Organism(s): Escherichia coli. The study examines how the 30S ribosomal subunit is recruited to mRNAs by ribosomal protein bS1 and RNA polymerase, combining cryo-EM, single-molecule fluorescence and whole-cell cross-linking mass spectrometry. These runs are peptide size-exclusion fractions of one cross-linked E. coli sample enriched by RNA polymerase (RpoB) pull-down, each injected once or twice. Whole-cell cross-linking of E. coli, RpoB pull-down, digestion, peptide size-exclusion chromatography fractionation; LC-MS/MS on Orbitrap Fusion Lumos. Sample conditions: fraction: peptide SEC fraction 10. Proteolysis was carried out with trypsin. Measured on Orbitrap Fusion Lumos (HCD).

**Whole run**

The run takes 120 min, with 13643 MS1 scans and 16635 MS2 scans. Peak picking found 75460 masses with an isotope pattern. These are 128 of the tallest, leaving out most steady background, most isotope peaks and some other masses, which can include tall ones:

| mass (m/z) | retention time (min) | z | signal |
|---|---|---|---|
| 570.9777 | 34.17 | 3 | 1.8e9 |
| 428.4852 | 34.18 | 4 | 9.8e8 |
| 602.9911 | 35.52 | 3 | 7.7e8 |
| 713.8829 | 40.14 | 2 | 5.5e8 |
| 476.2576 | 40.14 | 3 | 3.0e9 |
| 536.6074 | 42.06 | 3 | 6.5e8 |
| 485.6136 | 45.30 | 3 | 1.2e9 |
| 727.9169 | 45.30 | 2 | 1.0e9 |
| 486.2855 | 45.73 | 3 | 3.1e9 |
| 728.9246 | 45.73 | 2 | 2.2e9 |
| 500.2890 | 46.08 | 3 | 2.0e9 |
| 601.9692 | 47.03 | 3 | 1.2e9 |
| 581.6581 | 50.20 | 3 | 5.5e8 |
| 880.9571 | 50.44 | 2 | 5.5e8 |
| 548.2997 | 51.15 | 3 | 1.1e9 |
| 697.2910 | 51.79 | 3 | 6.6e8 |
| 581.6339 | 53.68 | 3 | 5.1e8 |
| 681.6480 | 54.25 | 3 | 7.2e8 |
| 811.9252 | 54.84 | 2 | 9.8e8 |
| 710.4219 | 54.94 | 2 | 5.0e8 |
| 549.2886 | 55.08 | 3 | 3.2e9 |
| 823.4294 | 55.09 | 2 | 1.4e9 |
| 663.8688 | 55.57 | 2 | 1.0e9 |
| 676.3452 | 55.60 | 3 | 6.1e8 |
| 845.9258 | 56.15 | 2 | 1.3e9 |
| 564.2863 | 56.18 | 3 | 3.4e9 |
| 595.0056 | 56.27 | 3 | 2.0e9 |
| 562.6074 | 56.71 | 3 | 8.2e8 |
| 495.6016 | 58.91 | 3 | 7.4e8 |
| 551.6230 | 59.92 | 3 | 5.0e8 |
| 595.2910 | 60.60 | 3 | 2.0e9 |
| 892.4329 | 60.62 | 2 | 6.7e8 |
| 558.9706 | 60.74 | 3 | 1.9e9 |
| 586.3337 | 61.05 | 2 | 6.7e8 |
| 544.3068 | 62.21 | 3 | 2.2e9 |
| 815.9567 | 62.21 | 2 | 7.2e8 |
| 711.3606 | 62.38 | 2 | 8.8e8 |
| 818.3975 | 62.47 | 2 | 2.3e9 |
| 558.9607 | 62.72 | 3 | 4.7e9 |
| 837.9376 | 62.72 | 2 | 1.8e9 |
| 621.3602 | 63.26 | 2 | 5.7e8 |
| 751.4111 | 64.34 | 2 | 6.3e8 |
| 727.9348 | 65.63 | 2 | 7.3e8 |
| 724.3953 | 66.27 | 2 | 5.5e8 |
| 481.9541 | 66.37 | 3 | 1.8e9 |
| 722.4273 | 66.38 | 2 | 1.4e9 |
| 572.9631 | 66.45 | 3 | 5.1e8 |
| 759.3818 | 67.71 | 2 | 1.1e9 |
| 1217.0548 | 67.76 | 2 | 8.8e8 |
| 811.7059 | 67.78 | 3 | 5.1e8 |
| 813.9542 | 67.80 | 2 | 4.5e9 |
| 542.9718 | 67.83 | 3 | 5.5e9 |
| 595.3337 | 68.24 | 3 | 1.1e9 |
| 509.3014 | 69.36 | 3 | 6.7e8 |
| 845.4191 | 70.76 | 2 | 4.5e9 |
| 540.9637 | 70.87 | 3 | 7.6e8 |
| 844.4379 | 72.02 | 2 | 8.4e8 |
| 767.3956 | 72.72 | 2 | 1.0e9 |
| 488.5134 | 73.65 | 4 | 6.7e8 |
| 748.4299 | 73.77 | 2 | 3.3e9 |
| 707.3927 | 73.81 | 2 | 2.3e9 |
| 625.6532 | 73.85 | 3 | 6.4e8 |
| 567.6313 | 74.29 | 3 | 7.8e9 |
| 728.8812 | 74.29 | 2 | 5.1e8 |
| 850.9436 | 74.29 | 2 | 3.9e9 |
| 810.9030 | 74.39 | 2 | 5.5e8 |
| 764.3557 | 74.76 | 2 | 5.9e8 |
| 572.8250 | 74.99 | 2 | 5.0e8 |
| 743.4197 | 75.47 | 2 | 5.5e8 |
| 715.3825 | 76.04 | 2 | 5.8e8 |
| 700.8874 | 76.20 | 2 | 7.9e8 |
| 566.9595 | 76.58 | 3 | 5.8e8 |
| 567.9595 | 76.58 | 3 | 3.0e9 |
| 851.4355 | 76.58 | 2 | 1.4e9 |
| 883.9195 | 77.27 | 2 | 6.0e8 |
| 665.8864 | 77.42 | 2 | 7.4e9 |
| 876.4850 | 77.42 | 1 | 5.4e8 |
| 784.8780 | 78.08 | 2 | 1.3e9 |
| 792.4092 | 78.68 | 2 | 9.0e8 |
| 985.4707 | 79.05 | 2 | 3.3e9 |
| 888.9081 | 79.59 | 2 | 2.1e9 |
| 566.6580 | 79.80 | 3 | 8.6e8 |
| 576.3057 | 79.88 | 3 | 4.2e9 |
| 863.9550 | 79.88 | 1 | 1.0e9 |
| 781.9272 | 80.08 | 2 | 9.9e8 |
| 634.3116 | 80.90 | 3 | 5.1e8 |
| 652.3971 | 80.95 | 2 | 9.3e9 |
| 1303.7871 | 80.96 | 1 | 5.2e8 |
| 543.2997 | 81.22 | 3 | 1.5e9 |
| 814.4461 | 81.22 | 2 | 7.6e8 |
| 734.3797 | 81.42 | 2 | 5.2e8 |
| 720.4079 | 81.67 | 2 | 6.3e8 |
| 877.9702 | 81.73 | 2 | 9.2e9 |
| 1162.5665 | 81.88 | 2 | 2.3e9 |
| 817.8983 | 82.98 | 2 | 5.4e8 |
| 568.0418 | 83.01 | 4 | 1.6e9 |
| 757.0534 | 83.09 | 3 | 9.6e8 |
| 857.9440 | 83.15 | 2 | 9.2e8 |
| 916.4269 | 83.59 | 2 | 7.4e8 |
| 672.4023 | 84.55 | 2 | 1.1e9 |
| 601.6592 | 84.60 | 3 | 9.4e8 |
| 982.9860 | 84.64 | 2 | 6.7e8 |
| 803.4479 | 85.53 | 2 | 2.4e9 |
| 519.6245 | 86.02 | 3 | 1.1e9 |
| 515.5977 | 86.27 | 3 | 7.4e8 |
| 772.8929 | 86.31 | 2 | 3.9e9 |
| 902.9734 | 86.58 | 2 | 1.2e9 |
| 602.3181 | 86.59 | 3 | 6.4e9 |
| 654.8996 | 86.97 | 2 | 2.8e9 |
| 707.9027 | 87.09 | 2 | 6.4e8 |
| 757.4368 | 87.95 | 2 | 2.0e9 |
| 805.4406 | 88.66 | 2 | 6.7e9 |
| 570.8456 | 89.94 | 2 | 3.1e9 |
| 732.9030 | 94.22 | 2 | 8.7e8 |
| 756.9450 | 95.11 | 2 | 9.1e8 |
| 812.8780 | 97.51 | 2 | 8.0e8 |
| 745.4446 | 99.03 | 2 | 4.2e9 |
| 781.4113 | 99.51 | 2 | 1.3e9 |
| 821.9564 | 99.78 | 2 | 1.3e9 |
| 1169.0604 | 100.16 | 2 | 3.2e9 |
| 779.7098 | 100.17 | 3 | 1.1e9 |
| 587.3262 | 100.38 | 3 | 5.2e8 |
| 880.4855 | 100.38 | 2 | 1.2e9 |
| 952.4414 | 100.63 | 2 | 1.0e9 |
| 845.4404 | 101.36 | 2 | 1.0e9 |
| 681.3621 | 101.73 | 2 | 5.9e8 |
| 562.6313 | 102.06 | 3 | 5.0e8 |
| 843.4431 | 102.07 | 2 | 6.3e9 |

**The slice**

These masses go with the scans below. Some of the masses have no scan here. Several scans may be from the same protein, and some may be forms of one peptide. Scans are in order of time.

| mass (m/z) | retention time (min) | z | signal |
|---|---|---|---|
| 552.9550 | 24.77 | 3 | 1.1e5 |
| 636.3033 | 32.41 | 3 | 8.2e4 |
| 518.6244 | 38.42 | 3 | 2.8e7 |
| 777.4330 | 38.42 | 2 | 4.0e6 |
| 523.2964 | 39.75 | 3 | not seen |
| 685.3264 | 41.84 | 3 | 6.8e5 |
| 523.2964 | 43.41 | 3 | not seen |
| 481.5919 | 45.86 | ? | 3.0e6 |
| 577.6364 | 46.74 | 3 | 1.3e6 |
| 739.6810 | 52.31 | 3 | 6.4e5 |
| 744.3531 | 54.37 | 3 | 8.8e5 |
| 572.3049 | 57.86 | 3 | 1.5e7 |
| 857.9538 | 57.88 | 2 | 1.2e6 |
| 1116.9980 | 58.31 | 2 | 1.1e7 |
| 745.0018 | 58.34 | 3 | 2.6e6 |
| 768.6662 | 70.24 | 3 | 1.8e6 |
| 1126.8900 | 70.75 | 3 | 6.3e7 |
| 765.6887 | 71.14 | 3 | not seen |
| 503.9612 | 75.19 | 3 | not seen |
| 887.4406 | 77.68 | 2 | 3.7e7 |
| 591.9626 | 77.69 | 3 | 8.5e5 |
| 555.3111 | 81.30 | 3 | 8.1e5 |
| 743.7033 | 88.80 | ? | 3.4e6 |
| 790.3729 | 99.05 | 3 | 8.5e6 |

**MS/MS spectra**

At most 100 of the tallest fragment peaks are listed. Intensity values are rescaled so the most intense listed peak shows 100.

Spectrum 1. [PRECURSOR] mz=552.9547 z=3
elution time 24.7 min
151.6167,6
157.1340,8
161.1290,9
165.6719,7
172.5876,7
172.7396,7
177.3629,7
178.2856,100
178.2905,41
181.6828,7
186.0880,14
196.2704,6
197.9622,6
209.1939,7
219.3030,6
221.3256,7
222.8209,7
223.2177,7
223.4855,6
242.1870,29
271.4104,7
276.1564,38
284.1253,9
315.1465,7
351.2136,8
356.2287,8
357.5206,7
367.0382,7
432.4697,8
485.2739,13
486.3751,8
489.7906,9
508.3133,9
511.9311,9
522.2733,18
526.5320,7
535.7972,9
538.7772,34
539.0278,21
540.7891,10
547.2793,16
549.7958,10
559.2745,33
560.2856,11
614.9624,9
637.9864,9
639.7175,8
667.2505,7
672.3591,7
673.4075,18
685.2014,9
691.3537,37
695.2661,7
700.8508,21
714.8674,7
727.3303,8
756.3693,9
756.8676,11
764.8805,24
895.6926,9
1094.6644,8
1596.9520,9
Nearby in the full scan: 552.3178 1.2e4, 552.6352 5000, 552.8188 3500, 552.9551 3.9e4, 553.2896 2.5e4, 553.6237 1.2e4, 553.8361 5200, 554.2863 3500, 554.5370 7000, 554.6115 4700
Interpreted peaks: none
Proposed peptide: unknown

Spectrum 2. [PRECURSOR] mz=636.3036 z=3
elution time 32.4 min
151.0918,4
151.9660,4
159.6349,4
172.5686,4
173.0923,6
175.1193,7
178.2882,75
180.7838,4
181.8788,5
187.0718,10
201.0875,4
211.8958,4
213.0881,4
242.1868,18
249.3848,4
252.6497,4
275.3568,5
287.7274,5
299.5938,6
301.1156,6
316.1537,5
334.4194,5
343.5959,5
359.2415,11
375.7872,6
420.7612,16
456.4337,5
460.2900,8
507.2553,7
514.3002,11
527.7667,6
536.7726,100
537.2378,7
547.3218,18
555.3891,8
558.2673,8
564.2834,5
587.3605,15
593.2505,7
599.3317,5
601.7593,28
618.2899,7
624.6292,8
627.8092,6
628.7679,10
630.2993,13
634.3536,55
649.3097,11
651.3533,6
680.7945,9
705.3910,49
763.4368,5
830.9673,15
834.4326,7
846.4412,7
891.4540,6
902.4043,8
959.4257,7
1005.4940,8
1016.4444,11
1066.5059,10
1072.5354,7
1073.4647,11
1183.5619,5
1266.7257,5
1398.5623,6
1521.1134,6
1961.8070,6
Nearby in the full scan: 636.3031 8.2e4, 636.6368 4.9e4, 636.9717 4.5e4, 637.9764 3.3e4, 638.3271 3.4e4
Interpreted peaks: y6+ 634.3536, y7+ 705.3910, b12++ 601.7593, y5+ 547.3218, precursor-H2O+++ 630.2993, b11+ 1073.4647, y3+ 359.2415, b10+ 1016.4444, b13-NH3++ 628.7679, b14++ 680.7945, y4+ 460.2900, y11+ 1005.4940, b5+ 558.2673, b8+ 902.4043, b12-NH3++ 593.2505, y1+ 175.1193, b9+ 959.4257, y8+ 834.4326, b11++ 537.2378, y9+ 891.4540, internal EGGG 301.1156
Proposed peptide: FSSHVNTEGGGEASSTAIR
Assignment confidence: secure

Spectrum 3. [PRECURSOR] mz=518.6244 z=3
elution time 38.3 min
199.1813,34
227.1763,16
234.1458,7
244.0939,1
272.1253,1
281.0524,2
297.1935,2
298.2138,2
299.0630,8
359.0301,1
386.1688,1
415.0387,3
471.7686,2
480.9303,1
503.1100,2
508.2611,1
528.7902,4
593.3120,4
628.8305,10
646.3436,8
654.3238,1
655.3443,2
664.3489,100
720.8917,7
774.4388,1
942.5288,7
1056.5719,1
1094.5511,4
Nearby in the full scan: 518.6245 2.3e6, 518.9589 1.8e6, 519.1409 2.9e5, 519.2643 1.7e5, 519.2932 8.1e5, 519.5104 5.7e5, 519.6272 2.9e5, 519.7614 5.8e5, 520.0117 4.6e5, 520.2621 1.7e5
Interpreted peaks: y13++ 664.3489, a2+ 199.1813, b2+ 227.1763, y12++ 628.8305, y6+ 646.3436, y9+ 942.5288, y2+ 234.1458, y14++ 720.8917, y10++ 528.7902, y11++ 593.3120, y9++ 471.7686, y13-H2O++ 655.3443, b3+ 298.2138, internal PAK 297.1935, internal AAEN 386.1688, y10+ 1056.5719, internal AAE 272.1253, y7+ 774.4388, y14+++ 480.9303, internal EN 244.0939
Proposed peptide: LIAAENPAKPLSDSK
Assignment confidence: secure

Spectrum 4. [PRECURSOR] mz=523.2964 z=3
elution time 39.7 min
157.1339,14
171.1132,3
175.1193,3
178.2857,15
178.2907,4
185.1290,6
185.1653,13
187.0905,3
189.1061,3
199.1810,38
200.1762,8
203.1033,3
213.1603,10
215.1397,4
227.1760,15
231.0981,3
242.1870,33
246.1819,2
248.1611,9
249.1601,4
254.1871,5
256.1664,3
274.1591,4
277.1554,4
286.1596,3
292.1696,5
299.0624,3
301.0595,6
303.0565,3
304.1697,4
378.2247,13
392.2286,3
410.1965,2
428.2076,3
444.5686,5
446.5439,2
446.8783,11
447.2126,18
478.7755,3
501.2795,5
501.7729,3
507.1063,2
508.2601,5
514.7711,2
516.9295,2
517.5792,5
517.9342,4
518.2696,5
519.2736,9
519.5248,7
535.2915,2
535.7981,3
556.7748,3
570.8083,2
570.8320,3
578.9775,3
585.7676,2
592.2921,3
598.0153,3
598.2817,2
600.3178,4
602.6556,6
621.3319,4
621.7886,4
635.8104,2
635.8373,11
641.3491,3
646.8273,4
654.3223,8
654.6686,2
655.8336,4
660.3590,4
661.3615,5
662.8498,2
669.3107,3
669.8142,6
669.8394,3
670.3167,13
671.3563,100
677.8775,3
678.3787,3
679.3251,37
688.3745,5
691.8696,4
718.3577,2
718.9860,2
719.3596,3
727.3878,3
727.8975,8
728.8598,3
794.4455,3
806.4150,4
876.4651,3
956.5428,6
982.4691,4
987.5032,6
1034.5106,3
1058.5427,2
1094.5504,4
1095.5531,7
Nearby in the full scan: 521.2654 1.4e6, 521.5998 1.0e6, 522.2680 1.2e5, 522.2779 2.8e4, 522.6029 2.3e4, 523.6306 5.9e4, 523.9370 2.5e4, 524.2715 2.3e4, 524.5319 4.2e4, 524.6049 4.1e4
Interpreted peaks: none
Proposed peptide: none found

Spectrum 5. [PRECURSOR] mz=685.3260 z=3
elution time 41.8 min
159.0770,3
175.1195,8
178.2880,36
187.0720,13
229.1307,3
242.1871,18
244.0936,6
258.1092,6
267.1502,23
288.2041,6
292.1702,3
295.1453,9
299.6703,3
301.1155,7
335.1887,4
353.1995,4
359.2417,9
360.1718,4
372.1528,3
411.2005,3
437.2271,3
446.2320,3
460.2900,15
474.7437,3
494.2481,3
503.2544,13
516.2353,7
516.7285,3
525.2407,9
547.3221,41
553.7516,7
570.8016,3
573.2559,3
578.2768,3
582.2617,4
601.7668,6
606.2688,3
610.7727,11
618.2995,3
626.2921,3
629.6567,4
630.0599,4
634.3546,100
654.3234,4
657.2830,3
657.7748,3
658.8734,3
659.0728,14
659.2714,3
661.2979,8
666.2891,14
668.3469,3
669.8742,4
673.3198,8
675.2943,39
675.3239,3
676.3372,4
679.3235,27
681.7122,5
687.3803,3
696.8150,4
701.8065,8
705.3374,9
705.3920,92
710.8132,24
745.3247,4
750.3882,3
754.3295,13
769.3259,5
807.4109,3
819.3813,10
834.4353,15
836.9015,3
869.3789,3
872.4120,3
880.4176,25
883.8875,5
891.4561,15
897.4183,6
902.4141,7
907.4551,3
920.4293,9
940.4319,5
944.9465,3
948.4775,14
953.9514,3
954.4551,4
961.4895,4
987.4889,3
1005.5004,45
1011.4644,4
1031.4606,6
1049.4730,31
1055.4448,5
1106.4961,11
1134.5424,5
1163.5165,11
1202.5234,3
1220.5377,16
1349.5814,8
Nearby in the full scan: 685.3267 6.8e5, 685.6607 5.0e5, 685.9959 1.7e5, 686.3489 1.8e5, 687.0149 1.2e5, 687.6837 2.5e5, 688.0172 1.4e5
Against scan 2, the neutral mass is about 147.07 Da heavier. Recurring here: scan 2's y3+, y4+, y5+, y6+, y7+, y8+, y9+ and y11+. Moved by the same mass: scan 2's b5+ to 705.3374 (b6+ here), b8+ to 1049.4730 (b9+ here), b9+ to 1106.4961 (b10+ here), b10+ to 1163.5165 (b11+ here), b11+ to 1220.5377 (b12+ here).
Interpreted peaks: y6+ 634.3546, y7+ 705.3920, y11+ 1005.5004, y5+ 547.3221, b13++ 675.2943, b9+ 1049.4730, precursor-H2O+++ 679.3235, y18++ 880.4176, b14++ 710.8132, a2+ 267.1502, b12+ 1220.5377, y4+ 460.2900, y8+ 834.4353, y9+ 891.4561, b13-H2O++ 666.2891, y10+ 948.4775, b15++ 754.3295, internal EG 187.0720, y11++ 503.2544, b11+ 1163.5165, b10+ 1106.4961, b12++ 610.7727, b7+ 819.3813, y3+ 359.2417, b8+ 920.4293, b6+ 705.3374, b9++ 525.2407, b2+ 295.1453, y1+ 175.1195, b13+ 1349.5814, b14-H2O++ 701.8065, b10++ 553.7516, internal EGGG 301.1155, b8-H2O+ 902.4141, b9-H2O++ 516.2353, y2+ 288.2041, internal GEA 258.1092, b9-H2O+ 1031.4606, b12-H2O++ 601.7668, internal EGG 244.0936, b19++ 940.4319, y12+ 1134.5424, b18++ 883.8875, b15-H2O++ 745.3247, y19++ isotope 954.4551, b11++ 582.2617, y7++ 353.1995, y9-H2O++ 437.2271, y19++ 953.9514, y17++ 836.9015, internal AS 159.0770, y14++ 675.3239, y7-H2O+ 687.3803, y9++ 446.2320, y13++ 618.2995, a5+ 578.2768, b9-NH3++ 516.7285, y11-H2O+ 987.4889, y11-H2O++ 494.2481, y10++ 474.7437, b12-H2O+ 1202.5234, internal SSHV 411.2005, b5+ 606.2688, b11-H2O++ 573.2559, y19-H2O++ 944.9465
Proposed peptide: FFSSHVNTEGGGEASSTAIR
Assignment confidence: secure

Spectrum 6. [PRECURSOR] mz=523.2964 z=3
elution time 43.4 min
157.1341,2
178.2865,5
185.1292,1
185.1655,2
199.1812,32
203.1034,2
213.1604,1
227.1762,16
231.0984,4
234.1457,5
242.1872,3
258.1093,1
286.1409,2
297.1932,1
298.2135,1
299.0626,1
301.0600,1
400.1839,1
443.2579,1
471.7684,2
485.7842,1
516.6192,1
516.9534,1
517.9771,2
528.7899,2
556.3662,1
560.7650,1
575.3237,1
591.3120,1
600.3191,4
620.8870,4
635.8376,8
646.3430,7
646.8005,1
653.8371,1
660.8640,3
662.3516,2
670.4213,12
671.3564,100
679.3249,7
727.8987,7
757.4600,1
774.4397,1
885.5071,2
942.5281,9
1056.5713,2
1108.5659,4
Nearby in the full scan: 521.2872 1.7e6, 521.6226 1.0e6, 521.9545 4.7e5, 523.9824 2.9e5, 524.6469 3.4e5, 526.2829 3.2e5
Against scan 3, the neutral mass is about 14.02 Da heavier. Shared peaks include that scan's b3+, y2+, y6+, y7+, y9+, y9++, y10+ and y10++. Shifted by that mass, divided by the ion's charge: that scan's y11++ to 600.3191, y12++ to 635.8376, y13++ to 671.3564, y14++ to 727.8987.
Interpreted peaks: y13++ 671.3564, a2+ 199.1812, b2+ 227.1762, y9+ 942.5281, y12++ 635.8376, y6+ 646.3430, y14++ 727.8987, y2+ 234.1457, y11++ 600.3191, y10++ 528.7899, y10+ 1056.5713, internal AAE(me) 286.1409, y13-H2O++ 662.3516, y9++ 471.7684, internal IA-CO 157.1341, b3+ 298.2135, internal PAK 297.1932, internal E(me)N 258.1093, internal AAE(me)N 400.1839, y11-H2O++ 591.3120, y7+ 774.4397, internal IA 185.1292
Proposed peptide: LIAAE(me)NPAKPLSDSK
Assignment confidence: probable

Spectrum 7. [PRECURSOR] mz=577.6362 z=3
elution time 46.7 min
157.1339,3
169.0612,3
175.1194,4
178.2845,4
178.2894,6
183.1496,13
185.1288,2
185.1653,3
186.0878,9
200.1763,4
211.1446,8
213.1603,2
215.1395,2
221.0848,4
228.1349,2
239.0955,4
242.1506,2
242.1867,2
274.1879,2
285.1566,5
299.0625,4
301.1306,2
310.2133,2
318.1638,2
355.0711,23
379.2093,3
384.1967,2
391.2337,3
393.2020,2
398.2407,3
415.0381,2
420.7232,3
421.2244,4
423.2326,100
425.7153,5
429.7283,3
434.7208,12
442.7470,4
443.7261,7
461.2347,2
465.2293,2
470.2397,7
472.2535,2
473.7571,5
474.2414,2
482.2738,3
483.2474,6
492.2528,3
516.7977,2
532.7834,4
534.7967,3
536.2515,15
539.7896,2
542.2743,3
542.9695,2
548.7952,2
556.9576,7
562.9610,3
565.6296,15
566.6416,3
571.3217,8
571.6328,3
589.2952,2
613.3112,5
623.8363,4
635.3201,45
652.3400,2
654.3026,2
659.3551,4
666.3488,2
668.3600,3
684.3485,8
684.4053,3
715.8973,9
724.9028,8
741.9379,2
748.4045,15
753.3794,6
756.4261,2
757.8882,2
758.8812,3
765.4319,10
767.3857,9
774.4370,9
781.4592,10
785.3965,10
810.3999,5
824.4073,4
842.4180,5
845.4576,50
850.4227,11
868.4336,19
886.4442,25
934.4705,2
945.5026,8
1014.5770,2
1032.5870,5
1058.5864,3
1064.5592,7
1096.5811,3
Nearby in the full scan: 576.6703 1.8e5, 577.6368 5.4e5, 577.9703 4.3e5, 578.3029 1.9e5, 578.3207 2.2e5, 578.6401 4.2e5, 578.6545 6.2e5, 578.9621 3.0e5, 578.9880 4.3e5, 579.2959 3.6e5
Interpreted peaks: y7++ 423.2326, y7+ 845.4576, y5+ 635.3201, b8+ 886.4442, b8-H2O+ 868.4336, y4+ 536.2515, y6+ 748.4045, internal PI-CO 183.1496, b8-H2O++ 434.7208, b7+ 785.3965, y7-CH4SO+ 781.4592, b7-H2O+ 767.3857, y5-CH4SO+ 571.3217, b6+ 684.3485, internal PI 211.1446, b8++ 443.7261, b9-H2O++ 483.2474, y8++ 473.7571, b5+ 613.3112, y3+ 421.2244, y1+ 175.1194, b3+ 379.2093, b10+ 1096.5811, y6-CH4SO+ 684.4053, internal IV-CO 185.1653, precursor-H2O+++ 571.6328, b9++ 492.2528, b4+ 542.2743, y7-CH4SO++ 391.2337, y4-CH4SO+ 472.2535, y5++ 318.1638, b10++ 548.7952, b2+ 242.1506, internal IV 213.1603, y2+ 274.1879, b7-H2O++ 384.1967, internal HY 301.1306, b10-H2O++ 539.7896, b7++ 393.2020, internal PIV 310.2133
Proposed peptide: LQHYAATTPIVDM(ox)VR
Assignment confidence: secure

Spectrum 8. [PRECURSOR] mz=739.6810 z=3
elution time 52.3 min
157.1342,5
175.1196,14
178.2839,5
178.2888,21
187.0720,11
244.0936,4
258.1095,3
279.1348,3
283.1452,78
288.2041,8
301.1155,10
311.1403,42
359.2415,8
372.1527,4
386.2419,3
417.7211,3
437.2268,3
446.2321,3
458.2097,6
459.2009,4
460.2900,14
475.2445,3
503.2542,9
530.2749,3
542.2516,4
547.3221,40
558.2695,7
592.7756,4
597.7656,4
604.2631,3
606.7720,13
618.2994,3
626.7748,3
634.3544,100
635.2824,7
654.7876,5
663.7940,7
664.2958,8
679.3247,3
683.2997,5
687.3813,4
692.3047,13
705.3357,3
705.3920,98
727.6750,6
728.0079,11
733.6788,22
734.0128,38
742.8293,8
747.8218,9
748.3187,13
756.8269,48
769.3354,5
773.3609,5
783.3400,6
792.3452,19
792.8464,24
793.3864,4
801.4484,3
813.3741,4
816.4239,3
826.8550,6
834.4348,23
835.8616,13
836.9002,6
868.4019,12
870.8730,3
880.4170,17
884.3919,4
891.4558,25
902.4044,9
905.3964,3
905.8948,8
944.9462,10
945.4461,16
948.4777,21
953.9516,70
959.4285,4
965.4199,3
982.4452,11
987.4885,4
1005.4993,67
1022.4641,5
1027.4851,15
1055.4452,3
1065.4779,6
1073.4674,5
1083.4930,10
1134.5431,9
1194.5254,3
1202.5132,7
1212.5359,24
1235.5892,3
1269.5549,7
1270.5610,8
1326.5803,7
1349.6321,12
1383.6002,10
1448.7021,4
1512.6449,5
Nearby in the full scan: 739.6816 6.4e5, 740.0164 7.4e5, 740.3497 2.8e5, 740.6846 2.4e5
Against scan 5, the neutral mass is about 163.07 Da heavier. Shared peaks include that scan's y10+, y11+, y11++, y12+, y13++, y17++, y18++ and y19++. Shifted by that mass: scan 5's b2+ to 458.2097 (b3+ here), b5+ to 769.3354 (b6+ here), b6+ to 868.4019 (b7+ here), b7+ to 982.4452 (b8+ here), b8+ to 1083.4930 (b9+ here).
Interpreted peaks: y6+ 634.3544, y7+ 705.3920, a2+ 283.1452, y19++ 953.9516, y11+ 1005.4993, b14++ 756.8269, b2+ 311.1403, y5+ 547.3221, precursor-NH3+++ 734.0128, y9+ 891.4558, b10+ 1212.5359, b15++ isotope 792.8464, y8+ 834.4348, precursor-H2O+++ 733.6788, y10+ 948.4777, b15++ 792.3452, y18++ 880.4170, y19-NH3++ 945.4461, y20++ 1027.4851, y4+ 460.2900, y1+ 175.1196, b13++ 692.3047, b16++ 835.8616, b14-NH3++ 748.3187, b10++ 606.7720, b7+ 868.4019, y14+ 1349.6321, internal EG 187.0720, b8+ 982.4452, b13+ 1383.6002, b9+ 1083.4930, internal EGGG 301.1155, y19-H2O++ 944.9462, y12+ 1134.5431, b14-H2O++ 747.8218, y11++ 503.2542, b12++ isotope 664.2958, y3+ 359.2415, b11+ isotope 1270.5610, y2+ 288.2041, b11+ 1269.5549, b12++ 663.7940, b12+ 1326.5803, b11++ 635.2824, b16-H2O++ 826.8550, b15-H2O++ 783.3400, b3+ 458.2097, y17++ 836.9002, b9-H2O+ 1065.4779, b13-H2O++ 683.2997, b14+ 1512.6449, b6+ 769.3354, b12-H2O++ 654.7876, internal EGG 244.0936, y11-H2O+ 987.4885, y15+ 1448.7021, b10-H2O++ 597.7656, b9++ 542.2516, internal FSSH 459.2009, y16++ 793.3864, y7-H2O+ 687.3813, y13+ 1235.5892, y8-H2O+ 816.4239, b19++ 965.4199, y8++ 417.7211, y13++ 618.2994, y9++ 446.2321, b10-H2O+ 1194.5254, internal GEA 258.1095, b11-NH3++ 626.7748, y9-H2O++ 437.2268
Proposed peptide: YFFSSHVNTEGGGEASSTAIR
Assignment confidence: secure

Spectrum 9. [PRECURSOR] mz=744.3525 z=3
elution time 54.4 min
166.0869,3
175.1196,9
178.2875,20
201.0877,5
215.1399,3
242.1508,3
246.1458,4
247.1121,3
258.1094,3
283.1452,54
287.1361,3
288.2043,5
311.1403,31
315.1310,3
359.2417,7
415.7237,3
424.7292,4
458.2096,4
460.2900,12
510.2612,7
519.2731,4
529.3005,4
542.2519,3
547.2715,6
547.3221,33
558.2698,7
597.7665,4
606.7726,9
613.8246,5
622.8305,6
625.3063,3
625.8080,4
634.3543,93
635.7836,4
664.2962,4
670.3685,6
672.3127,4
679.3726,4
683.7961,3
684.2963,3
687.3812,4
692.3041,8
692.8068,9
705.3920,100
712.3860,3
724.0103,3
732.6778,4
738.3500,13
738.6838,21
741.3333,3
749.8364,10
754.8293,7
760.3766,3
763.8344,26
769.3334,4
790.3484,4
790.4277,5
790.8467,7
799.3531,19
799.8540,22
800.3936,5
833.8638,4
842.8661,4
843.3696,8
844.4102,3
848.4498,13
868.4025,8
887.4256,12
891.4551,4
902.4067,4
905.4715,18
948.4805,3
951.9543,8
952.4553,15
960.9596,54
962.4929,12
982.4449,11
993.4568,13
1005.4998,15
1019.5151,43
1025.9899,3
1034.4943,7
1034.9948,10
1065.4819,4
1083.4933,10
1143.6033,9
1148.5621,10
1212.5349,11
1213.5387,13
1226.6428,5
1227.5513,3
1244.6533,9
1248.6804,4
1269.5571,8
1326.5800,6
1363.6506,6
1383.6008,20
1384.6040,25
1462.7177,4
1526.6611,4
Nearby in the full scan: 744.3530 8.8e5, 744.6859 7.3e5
Relative to scan 8, the neutral mass is about 14.01 Da heavier. Recurring here: that scan's b13++, y1+, y2+, y3+, y4+, y5+, y6+ and y7+. Moved by the same mass, divided by the ion's charge: scan 8's b14+ to 1526.6611, b14++ to 763.8344, b15++ to 799.3531, b16++ to 842.8661, y8+ to 848.4498.
Interpreted peaks: y7+ 705.3920, y6+ 634.3543, y19++ 960.9596, a2+ 283.1452, y11+ 1019.5151, y5+ 547.3221, b2+ 311.1403, b14++ 763.8344, b13+ isotope 1384.6040, b15++ isotope 799.8540, precursor-NH3+++ 738.6838, b13+ 1383.6008, b15++ 799.3531, y9+ 905.4715, y19-NH3++ 952.4553, precursor-H2O+++ 738.3500, b10+ isotope 1213.5387, y8+ 848.4498, y4+ 460.2900, y18++ 887.4256, y10+ 962.4929, b10+ 1212.5349, b8+ 982.4449, b9+ 1083.4933, y20++ isotope 1034.9948, y12+ 1148.5621, y1+ 175.1196, b10++ 606.7726, b13++ isotope 692.8068, b7+ 868.4025, b11+ 1269.5571, b13++ 692.3041, y19-H2O++ 951.9543, b16++ isotope 843.3696, b15-NH3++ 790.8467, y11++ 510.2612, b14-H2O++ 754.8293, y20++ 1034.4943, y3+ 359.2417, y14+ 1363.6506, b12+ 1326.5800, y2+ 288.2043, y16++ 800.3936, internal GE(me) 201.0877, b14+ 1526.6611, b10-H2O++ 597.7665, b6+ 769.3334, y7-H2O+ 687.3812, b16++ 842.8661, b15-H2O++ 790.3484, b3+ 458.2096, b16-H2O++ 833.8638, y8++ 424.7292, b9-H2O+ 1065.4819, y15+ 1462.7177, y13++ isotope 625.8080, b13-NH3++ isotope 684.2963, a6+ 741.3333, y8-H2O++ 415.7237, internal GGGE(me) 315.1310, b9++ 542.2519, y20-NH3++ 1025.9899, internal GGE(me) 258.1094, b13-NH3++ 683.7961, y13++ 625.3063
Proposed peptide: YFFSSHVNTEGGGE(me)ASSTAIR
Assignment confidence: probable

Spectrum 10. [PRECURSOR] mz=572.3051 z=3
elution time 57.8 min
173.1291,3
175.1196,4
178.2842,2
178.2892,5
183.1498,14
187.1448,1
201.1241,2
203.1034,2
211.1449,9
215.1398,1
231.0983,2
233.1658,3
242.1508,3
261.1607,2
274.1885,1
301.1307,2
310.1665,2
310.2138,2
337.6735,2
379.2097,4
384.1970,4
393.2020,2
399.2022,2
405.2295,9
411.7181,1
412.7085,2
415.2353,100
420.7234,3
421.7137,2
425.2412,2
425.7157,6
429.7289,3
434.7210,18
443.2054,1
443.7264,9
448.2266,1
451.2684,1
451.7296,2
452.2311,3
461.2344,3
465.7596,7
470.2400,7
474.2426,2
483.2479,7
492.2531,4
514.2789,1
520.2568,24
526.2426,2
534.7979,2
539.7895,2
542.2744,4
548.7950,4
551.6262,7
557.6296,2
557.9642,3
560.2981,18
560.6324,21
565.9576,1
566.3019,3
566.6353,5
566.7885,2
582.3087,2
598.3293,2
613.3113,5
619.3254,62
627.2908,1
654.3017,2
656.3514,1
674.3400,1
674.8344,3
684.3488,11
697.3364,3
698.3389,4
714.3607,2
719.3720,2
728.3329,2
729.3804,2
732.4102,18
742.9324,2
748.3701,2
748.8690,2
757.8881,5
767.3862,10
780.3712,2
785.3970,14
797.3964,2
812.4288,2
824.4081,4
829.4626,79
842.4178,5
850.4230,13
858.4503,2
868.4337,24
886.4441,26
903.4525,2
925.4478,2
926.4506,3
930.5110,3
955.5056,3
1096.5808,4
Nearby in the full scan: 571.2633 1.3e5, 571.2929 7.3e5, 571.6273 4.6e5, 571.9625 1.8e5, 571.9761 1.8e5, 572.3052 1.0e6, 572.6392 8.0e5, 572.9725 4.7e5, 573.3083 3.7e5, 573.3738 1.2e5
Relative to scan 7, this peptide measures about 15.99 Da lighter. The peaks in common include that scan's b7++, b8+, b8++, b9++, b10+, b10++, y1+ and y2+. Shifted by that mass, divided by the ion's charge: scan 7's y3+ to 405.2295, y4+ to 520.2568, y5+ to 619.3254, y5++ to 310.1665, y6+ to 732.4102.
Interpreted peaks: y7++ 415.2353, y7+ 829.4626, y5+ 619.3254, b8+ 886.4441, y4+ 520.2568, b8-H2O+ 868.4337, y6+ 732.4102, b8-H2O++ 434.7210, internal PI-CO 183.1498, b7+ 785.3970, b6+ 684.3488, b7-H2O+ 767.3862, internal PI 211.1449, b8++ 443.7264, y3+ 405.2295, y8++ 465.7596, b9-H2O++ 483.2479, precursor-NH3+++ 566.6353, b5+ 613.3113, b10++ 548.7950, b9++ 492.2531, b4+ 542.2744, y1+ 175.1196, b7-H2O++ 384.1970, b3+ 379.2097, b10+ 1096.5808, y8+ 930.5110, b2+ 242.1508, precursor-H2O+++ 566.3019, internal HY 301.1307, b7++ 393.2020, y5++ 310.1665, b10-H2O++ 539.7895, a8+ 858.4503, internal PIV 310.2138, b11++ 598.3293, internal TT 203.1034, internal PIVD 425.2412, y7-NH3+ 812.4288, y2+ 274.1885, a4+ 514.2789, internal HYAA 443.2054, a6+ 656.3514
Proposed peptide: LQHYAATTPIVDMVR
Assignment confidence: secure

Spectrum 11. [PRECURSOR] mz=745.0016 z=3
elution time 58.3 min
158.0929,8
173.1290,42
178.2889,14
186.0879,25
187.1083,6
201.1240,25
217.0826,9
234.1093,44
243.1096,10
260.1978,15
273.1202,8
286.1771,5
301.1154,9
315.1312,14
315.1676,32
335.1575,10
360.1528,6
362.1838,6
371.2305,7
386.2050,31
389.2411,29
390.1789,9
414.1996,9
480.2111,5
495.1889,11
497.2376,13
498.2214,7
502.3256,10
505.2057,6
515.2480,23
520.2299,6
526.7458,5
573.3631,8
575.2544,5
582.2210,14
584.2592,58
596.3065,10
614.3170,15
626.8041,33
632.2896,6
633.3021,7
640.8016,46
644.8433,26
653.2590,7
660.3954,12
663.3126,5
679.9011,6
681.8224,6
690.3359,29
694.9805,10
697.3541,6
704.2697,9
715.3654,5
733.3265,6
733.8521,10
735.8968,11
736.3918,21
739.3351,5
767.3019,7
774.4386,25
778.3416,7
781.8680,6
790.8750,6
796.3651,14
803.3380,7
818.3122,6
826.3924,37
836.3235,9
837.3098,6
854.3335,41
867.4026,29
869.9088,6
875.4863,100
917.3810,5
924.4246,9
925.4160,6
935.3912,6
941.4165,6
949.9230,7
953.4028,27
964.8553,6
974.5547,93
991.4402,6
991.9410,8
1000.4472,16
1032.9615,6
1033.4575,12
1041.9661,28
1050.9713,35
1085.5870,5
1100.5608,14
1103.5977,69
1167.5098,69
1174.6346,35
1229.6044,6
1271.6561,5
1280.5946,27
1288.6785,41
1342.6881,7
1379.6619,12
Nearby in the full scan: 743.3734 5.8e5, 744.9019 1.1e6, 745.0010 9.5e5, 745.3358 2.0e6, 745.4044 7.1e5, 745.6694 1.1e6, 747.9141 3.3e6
Interpreted peaks: b11+ 1167.5098, b11++ 584.2592, b12++ 640.8016, y2+ 234.1093, y8+ 854.3335, b16++ 826.3924, b20++ 1050.9713, b8+ 867.4026, b13++ 690.3359, b20-H2O++ 1041.9661, b12+ 1280.5946, y9+ 953.4028, internal AN 186.0879, b19++ 1000.4472, b7+ 796.3651, y5+ 582.2210, b13+ 1379.6619, y4+ 495.1889, y3+ 335.1575, b3+ 243.1096, b14++ 733.8521, y8-H2O+ 836.3235, internal GQDI 414.1996, internal GQD 301.1154, b4+ 390.1789, y2-NH3+ 217.0826, b9+ 924.4246, internal AN-CO 158.0929, b19-NH3++ 991.9410, internal SNA 273.1202, b18++ 949.9230, y6+ 653.2590, b6+ 633.3021, y7+ 767.3019, internal VS 187.1083, y9-H2O+ 935.3912, b15-H2O++ 781.8680, b12-NH3++ 632.2896, b15++ 790.8750, b18-NH3++ 941.4165, a4+ 362.1838, internal SNAS 360.1528, b13-NH3++ 681.8224, b19-H2O++ 991.4402, b5+ 505.2057, b17++ 869.9088, y8-NH3+ 837.3098, b10++ 526.7458, b11-H2O++ 575.2544
Proposed peptide: GANFDKYAGQDIVSNASC(cam)TTN
Assignment confidence: secure

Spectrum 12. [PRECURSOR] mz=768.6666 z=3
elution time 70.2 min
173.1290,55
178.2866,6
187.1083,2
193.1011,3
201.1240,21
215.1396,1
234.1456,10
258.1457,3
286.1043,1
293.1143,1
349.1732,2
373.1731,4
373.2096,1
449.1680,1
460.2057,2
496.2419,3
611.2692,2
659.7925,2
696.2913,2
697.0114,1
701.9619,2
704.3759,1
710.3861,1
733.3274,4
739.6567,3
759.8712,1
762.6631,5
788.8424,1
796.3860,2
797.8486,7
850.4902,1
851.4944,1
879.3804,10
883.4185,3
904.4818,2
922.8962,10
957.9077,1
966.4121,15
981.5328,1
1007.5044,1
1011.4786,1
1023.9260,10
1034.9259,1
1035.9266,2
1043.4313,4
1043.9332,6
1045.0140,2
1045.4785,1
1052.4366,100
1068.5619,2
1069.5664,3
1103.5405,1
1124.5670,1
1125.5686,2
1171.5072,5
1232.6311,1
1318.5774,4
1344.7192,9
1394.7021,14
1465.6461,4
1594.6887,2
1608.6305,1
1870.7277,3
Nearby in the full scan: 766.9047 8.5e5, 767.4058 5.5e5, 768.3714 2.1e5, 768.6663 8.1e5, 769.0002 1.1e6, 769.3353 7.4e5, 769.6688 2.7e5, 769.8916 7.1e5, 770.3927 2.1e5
Interpreted peaks: y18++ 1052.4366, a2+ 173.1290, b2+ 201.1240, y16++ 966.4121, y15++ 922.8962, y14++ 879.3804, y17++ 1023.9260, y2+ 234.1456, y13++ 797.8486, y18-NH3++ 1043.9332, y10+ 1171.5072, precursor-H2O+++ 762.6631, y18-H2O++ 1043.4313, y12++ 733.3274, b4+ 373.1731, y12+ 1465.6461, y11+ 1318.5774, b3+ 258.1457, y8+ 883.4185, y4+ 496.2419, y19+++ 739.6567, y11++ 659.7925, y5+ 611.2692, y18+++ 701.9619, b18++ 1035.9266, y7+ 796.3860, b5+ 460.2057, y13+ 1594.6887, y3+ 349.1732, y9+ 1011.4786, y13-H2O++ 788.8424, y16-NH3++ 957.9077, internal YE 293.1143
Proposed peptide: SLGDSSYEFFC(cam)QSGKDFDSK
Assignment confidence: secure

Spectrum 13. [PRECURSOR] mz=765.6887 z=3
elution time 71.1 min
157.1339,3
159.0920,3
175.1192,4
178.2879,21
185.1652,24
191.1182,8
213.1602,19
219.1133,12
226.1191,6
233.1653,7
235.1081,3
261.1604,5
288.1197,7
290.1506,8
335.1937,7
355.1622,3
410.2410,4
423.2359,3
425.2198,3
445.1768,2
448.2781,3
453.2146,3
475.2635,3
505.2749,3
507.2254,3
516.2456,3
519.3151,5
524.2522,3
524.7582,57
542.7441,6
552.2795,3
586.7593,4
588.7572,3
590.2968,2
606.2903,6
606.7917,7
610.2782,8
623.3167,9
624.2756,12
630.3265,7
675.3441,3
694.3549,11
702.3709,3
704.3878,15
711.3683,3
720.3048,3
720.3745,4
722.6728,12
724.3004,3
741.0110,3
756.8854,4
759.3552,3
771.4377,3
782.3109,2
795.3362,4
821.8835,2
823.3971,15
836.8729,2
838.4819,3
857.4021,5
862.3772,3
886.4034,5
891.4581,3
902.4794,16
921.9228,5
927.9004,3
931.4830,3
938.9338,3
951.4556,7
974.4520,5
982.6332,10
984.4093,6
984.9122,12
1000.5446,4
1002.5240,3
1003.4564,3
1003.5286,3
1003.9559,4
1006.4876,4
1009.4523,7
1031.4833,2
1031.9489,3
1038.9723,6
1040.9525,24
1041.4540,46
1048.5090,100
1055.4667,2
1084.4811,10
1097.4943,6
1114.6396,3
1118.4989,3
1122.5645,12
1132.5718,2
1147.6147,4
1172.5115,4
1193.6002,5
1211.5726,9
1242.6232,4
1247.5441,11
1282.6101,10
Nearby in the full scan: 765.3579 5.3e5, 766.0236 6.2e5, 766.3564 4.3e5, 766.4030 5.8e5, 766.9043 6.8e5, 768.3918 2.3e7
Interpreted peaks: none
Proposed peptide: no reliable match

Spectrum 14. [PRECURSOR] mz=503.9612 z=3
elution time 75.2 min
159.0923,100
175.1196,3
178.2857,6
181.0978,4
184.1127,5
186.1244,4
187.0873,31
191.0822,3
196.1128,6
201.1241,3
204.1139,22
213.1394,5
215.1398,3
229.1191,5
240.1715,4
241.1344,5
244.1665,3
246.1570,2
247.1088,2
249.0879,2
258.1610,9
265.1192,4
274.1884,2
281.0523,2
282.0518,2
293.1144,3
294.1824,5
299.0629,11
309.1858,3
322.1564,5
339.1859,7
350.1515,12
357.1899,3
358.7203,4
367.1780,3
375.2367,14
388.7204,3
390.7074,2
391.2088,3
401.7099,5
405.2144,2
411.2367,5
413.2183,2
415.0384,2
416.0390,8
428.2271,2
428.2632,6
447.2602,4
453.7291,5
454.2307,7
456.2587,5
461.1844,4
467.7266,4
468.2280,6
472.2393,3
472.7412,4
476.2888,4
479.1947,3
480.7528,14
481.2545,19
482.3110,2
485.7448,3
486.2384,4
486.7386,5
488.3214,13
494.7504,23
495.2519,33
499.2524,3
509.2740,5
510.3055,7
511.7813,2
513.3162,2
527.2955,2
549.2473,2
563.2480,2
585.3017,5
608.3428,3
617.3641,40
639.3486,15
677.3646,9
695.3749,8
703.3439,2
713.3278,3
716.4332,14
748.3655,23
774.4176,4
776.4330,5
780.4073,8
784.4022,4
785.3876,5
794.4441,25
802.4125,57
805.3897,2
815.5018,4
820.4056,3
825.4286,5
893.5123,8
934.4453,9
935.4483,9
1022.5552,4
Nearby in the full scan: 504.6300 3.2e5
Interpreted peaks: none
Proposed peptide: no peptide assigned

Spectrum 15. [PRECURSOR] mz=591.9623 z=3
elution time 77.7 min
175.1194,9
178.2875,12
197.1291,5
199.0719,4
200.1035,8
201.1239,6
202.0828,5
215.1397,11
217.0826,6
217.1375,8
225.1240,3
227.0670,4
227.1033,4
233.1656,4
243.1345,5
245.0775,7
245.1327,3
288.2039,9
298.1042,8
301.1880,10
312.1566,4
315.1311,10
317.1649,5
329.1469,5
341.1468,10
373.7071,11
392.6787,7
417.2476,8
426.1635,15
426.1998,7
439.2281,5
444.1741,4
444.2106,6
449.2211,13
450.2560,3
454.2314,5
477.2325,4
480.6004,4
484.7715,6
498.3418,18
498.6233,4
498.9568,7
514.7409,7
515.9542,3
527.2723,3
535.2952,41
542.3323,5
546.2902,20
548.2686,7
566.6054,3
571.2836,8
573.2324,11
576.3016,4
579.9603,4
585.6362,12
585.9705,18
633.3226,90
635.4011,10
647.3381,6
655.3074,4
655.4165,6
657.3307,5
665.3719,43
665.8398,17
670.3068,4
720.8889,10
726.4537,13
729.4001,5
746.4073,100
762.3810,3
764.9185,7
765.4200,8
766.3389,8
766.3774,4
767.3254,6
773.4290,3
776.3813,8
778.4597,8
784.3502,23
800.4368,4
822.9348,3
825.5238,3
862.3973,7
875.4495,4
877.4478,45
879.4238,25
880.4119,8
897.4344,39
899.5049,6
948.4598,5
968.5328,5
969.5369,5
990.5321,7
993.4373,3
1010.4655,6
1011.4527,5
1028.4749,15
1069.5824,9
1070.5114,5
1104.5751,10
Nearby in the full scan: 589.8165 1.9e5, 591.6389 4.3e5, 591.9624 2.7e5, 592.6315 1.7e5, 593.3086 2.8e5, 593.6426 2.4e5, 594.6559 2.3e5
Interpreted peaks: y6+ 746.4073, y5+ 633.3226, y7+ 877.4478, b8+ 897.4344, b8-H2O+ 879.4238, b7+ 784.3502, y4+ 546.2902, y11++ 665.8398, b9+ 1028.4749, a2+ 215.1397, y6++ 373.7071, internal NPE 341.1468, y9+ 1104.5751, y2+ 288.2039, y1+ 175.1194, b7-H2O+ 766.3389, b8-NH3+ 880.4119, y3+ 417.2476, internal LM-CO 217.1375, b4-H2O+ 426.1998, y8+ 990.5321, b9-H2O+ 1010.4655, b4+ 444.2106, internal SE 217.0826, b7-NH3+ 767.3254, internal IS 201.1239, b2+ 243.1345, internal SN 202.0828, b9-NH3+ 1011.4527, y7++ 439.2281, internal PENL 454.2314, y11-NH3++ 657.3307, y5++ 317.1649, internal PE 227.1033, b3-H2O+ 312.1566, b6+ 670.3068, y13++ 766.3774, internal SE-H2O 199.0719, internal LM 245.1327, b2-H2O+ 225.1240
Proposed peptide: EISNPENLMLSEELR
Assignment confidence: secure

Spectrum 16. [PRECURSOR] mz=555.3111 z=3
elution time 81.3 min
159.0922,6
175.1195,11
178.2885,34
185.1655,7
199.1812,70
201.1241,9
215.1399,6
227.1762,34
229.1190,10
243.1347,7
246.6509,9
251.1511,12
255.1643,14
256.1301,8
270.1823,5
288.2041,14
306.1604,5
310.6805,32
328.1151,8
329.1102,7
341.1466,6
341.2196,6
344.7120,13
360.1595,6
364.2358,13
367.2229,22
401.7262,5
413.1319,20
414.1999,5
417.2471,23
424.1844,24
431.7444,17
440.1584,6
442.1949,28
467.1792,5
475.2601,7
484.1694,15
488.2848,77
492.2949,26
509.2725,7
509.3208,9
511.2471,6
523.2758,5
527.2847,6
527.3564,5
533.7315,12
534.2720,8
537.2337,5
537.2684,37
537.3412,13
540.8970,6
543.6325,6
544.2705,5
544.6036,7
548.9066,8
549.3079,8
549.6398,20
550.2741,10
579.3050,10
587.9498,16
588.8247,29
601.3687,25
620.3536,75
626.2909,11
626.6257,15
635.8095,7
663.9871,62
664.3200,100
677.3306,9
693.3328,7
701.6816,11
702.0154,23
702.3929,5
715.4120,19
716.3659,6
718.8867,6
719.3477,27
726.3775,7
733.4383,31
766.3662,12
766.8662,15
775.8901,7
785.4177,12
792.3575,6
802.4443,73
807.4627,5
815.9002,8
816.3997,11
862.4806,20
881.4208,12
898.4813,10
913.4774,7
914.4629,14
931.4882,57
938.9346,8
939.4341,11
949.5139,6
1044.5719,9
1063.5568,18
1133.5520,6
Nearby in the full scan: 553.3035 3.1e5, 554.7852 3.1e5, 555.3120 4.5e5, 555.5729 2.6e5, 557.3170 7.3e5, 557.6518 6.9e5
Interpreted peaks: y4+ 488.2848, b5+ 620.3536, y7+ 802.4443, internal LL-CO 199.1812, y8+ 931.4882, internal LL 227.1762, b5++ 310.6805, b6+ 733.4383, b10++ 588.8247, b4+ 492.2949, y5+ 601.3687, y3+ 417.2471, b6++ 367.2229, b7+ 862.4806, precursor-NH3+++ 549.6398, y6+ 715.4120, b9+ 1063.5568, b7++ 431.7444, y2+ 288.2041, y8-NH3+ 914.4629, b3+ 364.2358, b2+ 251.1511, y7-NH3+ 785.4177, y1+ 175.1195, b4++ 246.6509, y9+ 1044.5719, precursor-H2O+++ 549.3079, internal LE 243.1347, y8-H2O+ 913.4774, b8++ 475.2601, internal LE-CO 215.1399, b8+ 949.5139, b9-H2O++ 523.2758, y7++ 401.7262
Proposed peptide: HLLQQLESNLAELR
Assignment confidence: secure

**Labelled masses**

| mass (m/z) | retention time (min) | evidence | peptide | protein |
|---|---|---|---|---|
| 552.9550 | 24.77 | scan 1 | unlabelled | - |
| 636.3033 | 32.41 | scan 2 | FSSHVNTEGGGEASSTAIR | rpoN |
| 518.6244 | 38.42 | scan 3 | LIAAENPAKPLSDSK | rpoN |
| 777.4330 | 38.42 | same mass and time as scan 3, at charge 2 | LIAAENPAKPLSDSK | rpoN |
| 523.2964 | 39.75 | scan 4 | unlabelled | - |
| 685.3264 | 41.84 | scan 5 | FFSSHVNTEGGGEASSTAIR | rpoN |
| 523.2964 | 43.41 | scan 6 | LIAAE(me)NPAKPLSDSK | rpoN |
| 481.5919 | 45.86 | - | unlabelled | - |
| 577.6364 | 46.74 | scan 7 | LQHYAATTPIVDM(ox)VR | cysJ |
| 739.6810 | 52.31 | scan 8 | YFFSSHVNTEGGGEASSTAIR | rpoN |
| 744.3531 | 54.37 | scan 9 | YFFSSHVNTEGGGE(me)ASSTAIR | rpoN |
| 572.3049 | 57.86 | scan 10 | LQHYAATTPIVDMVR | cysJ |
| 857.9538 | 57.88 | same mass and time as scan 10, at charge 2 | LQHYAATTPIVDMVR | cysJ |
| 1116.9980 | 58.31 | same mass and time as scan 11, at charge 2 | GANFDKYAGQDIVSNASC(cam)TTN | gapA |
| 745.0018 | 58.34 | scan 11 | GANFDKYAGQDIVSNASC(cam)TTN | gapA |
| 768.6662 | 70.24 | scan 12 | SLGDSSYEFFC(cam)QSGKDFDSK | cysJ |
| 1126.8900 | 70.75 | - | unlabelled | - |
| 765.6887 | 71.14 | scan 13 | unlabelled | - |
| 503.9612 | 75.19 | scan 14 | unlabelled | - |
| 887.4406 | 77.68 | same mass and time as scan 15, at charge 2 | EISNPENLMLSEELR | rpoE |
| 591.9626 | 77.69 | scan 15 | EISNPENLMLSEELR | rpoE |
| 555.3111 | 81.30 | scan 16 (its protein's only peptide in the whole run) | HLLQQLESNLAELR | qseD (or a close relative) (rests on one peptide) |
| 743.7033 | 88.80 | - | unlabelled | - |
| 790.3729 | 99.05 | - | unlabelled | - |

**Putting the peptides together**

- Scans 2, 3, 5, 6, 8 and 9: 4 peptides of RNA polymerase sigma-54 factor (rpoN, P24255). These scans cover residues 401-421 and 427-441 of its 477 residues.
- Scans 7, 10 and 12: 2 peptides of Sulfite reductase [NADPH] flavoprotein alpha-component (cysJ, P38038). These scans cover residues 152-171 and 351-365 of its 599 residues.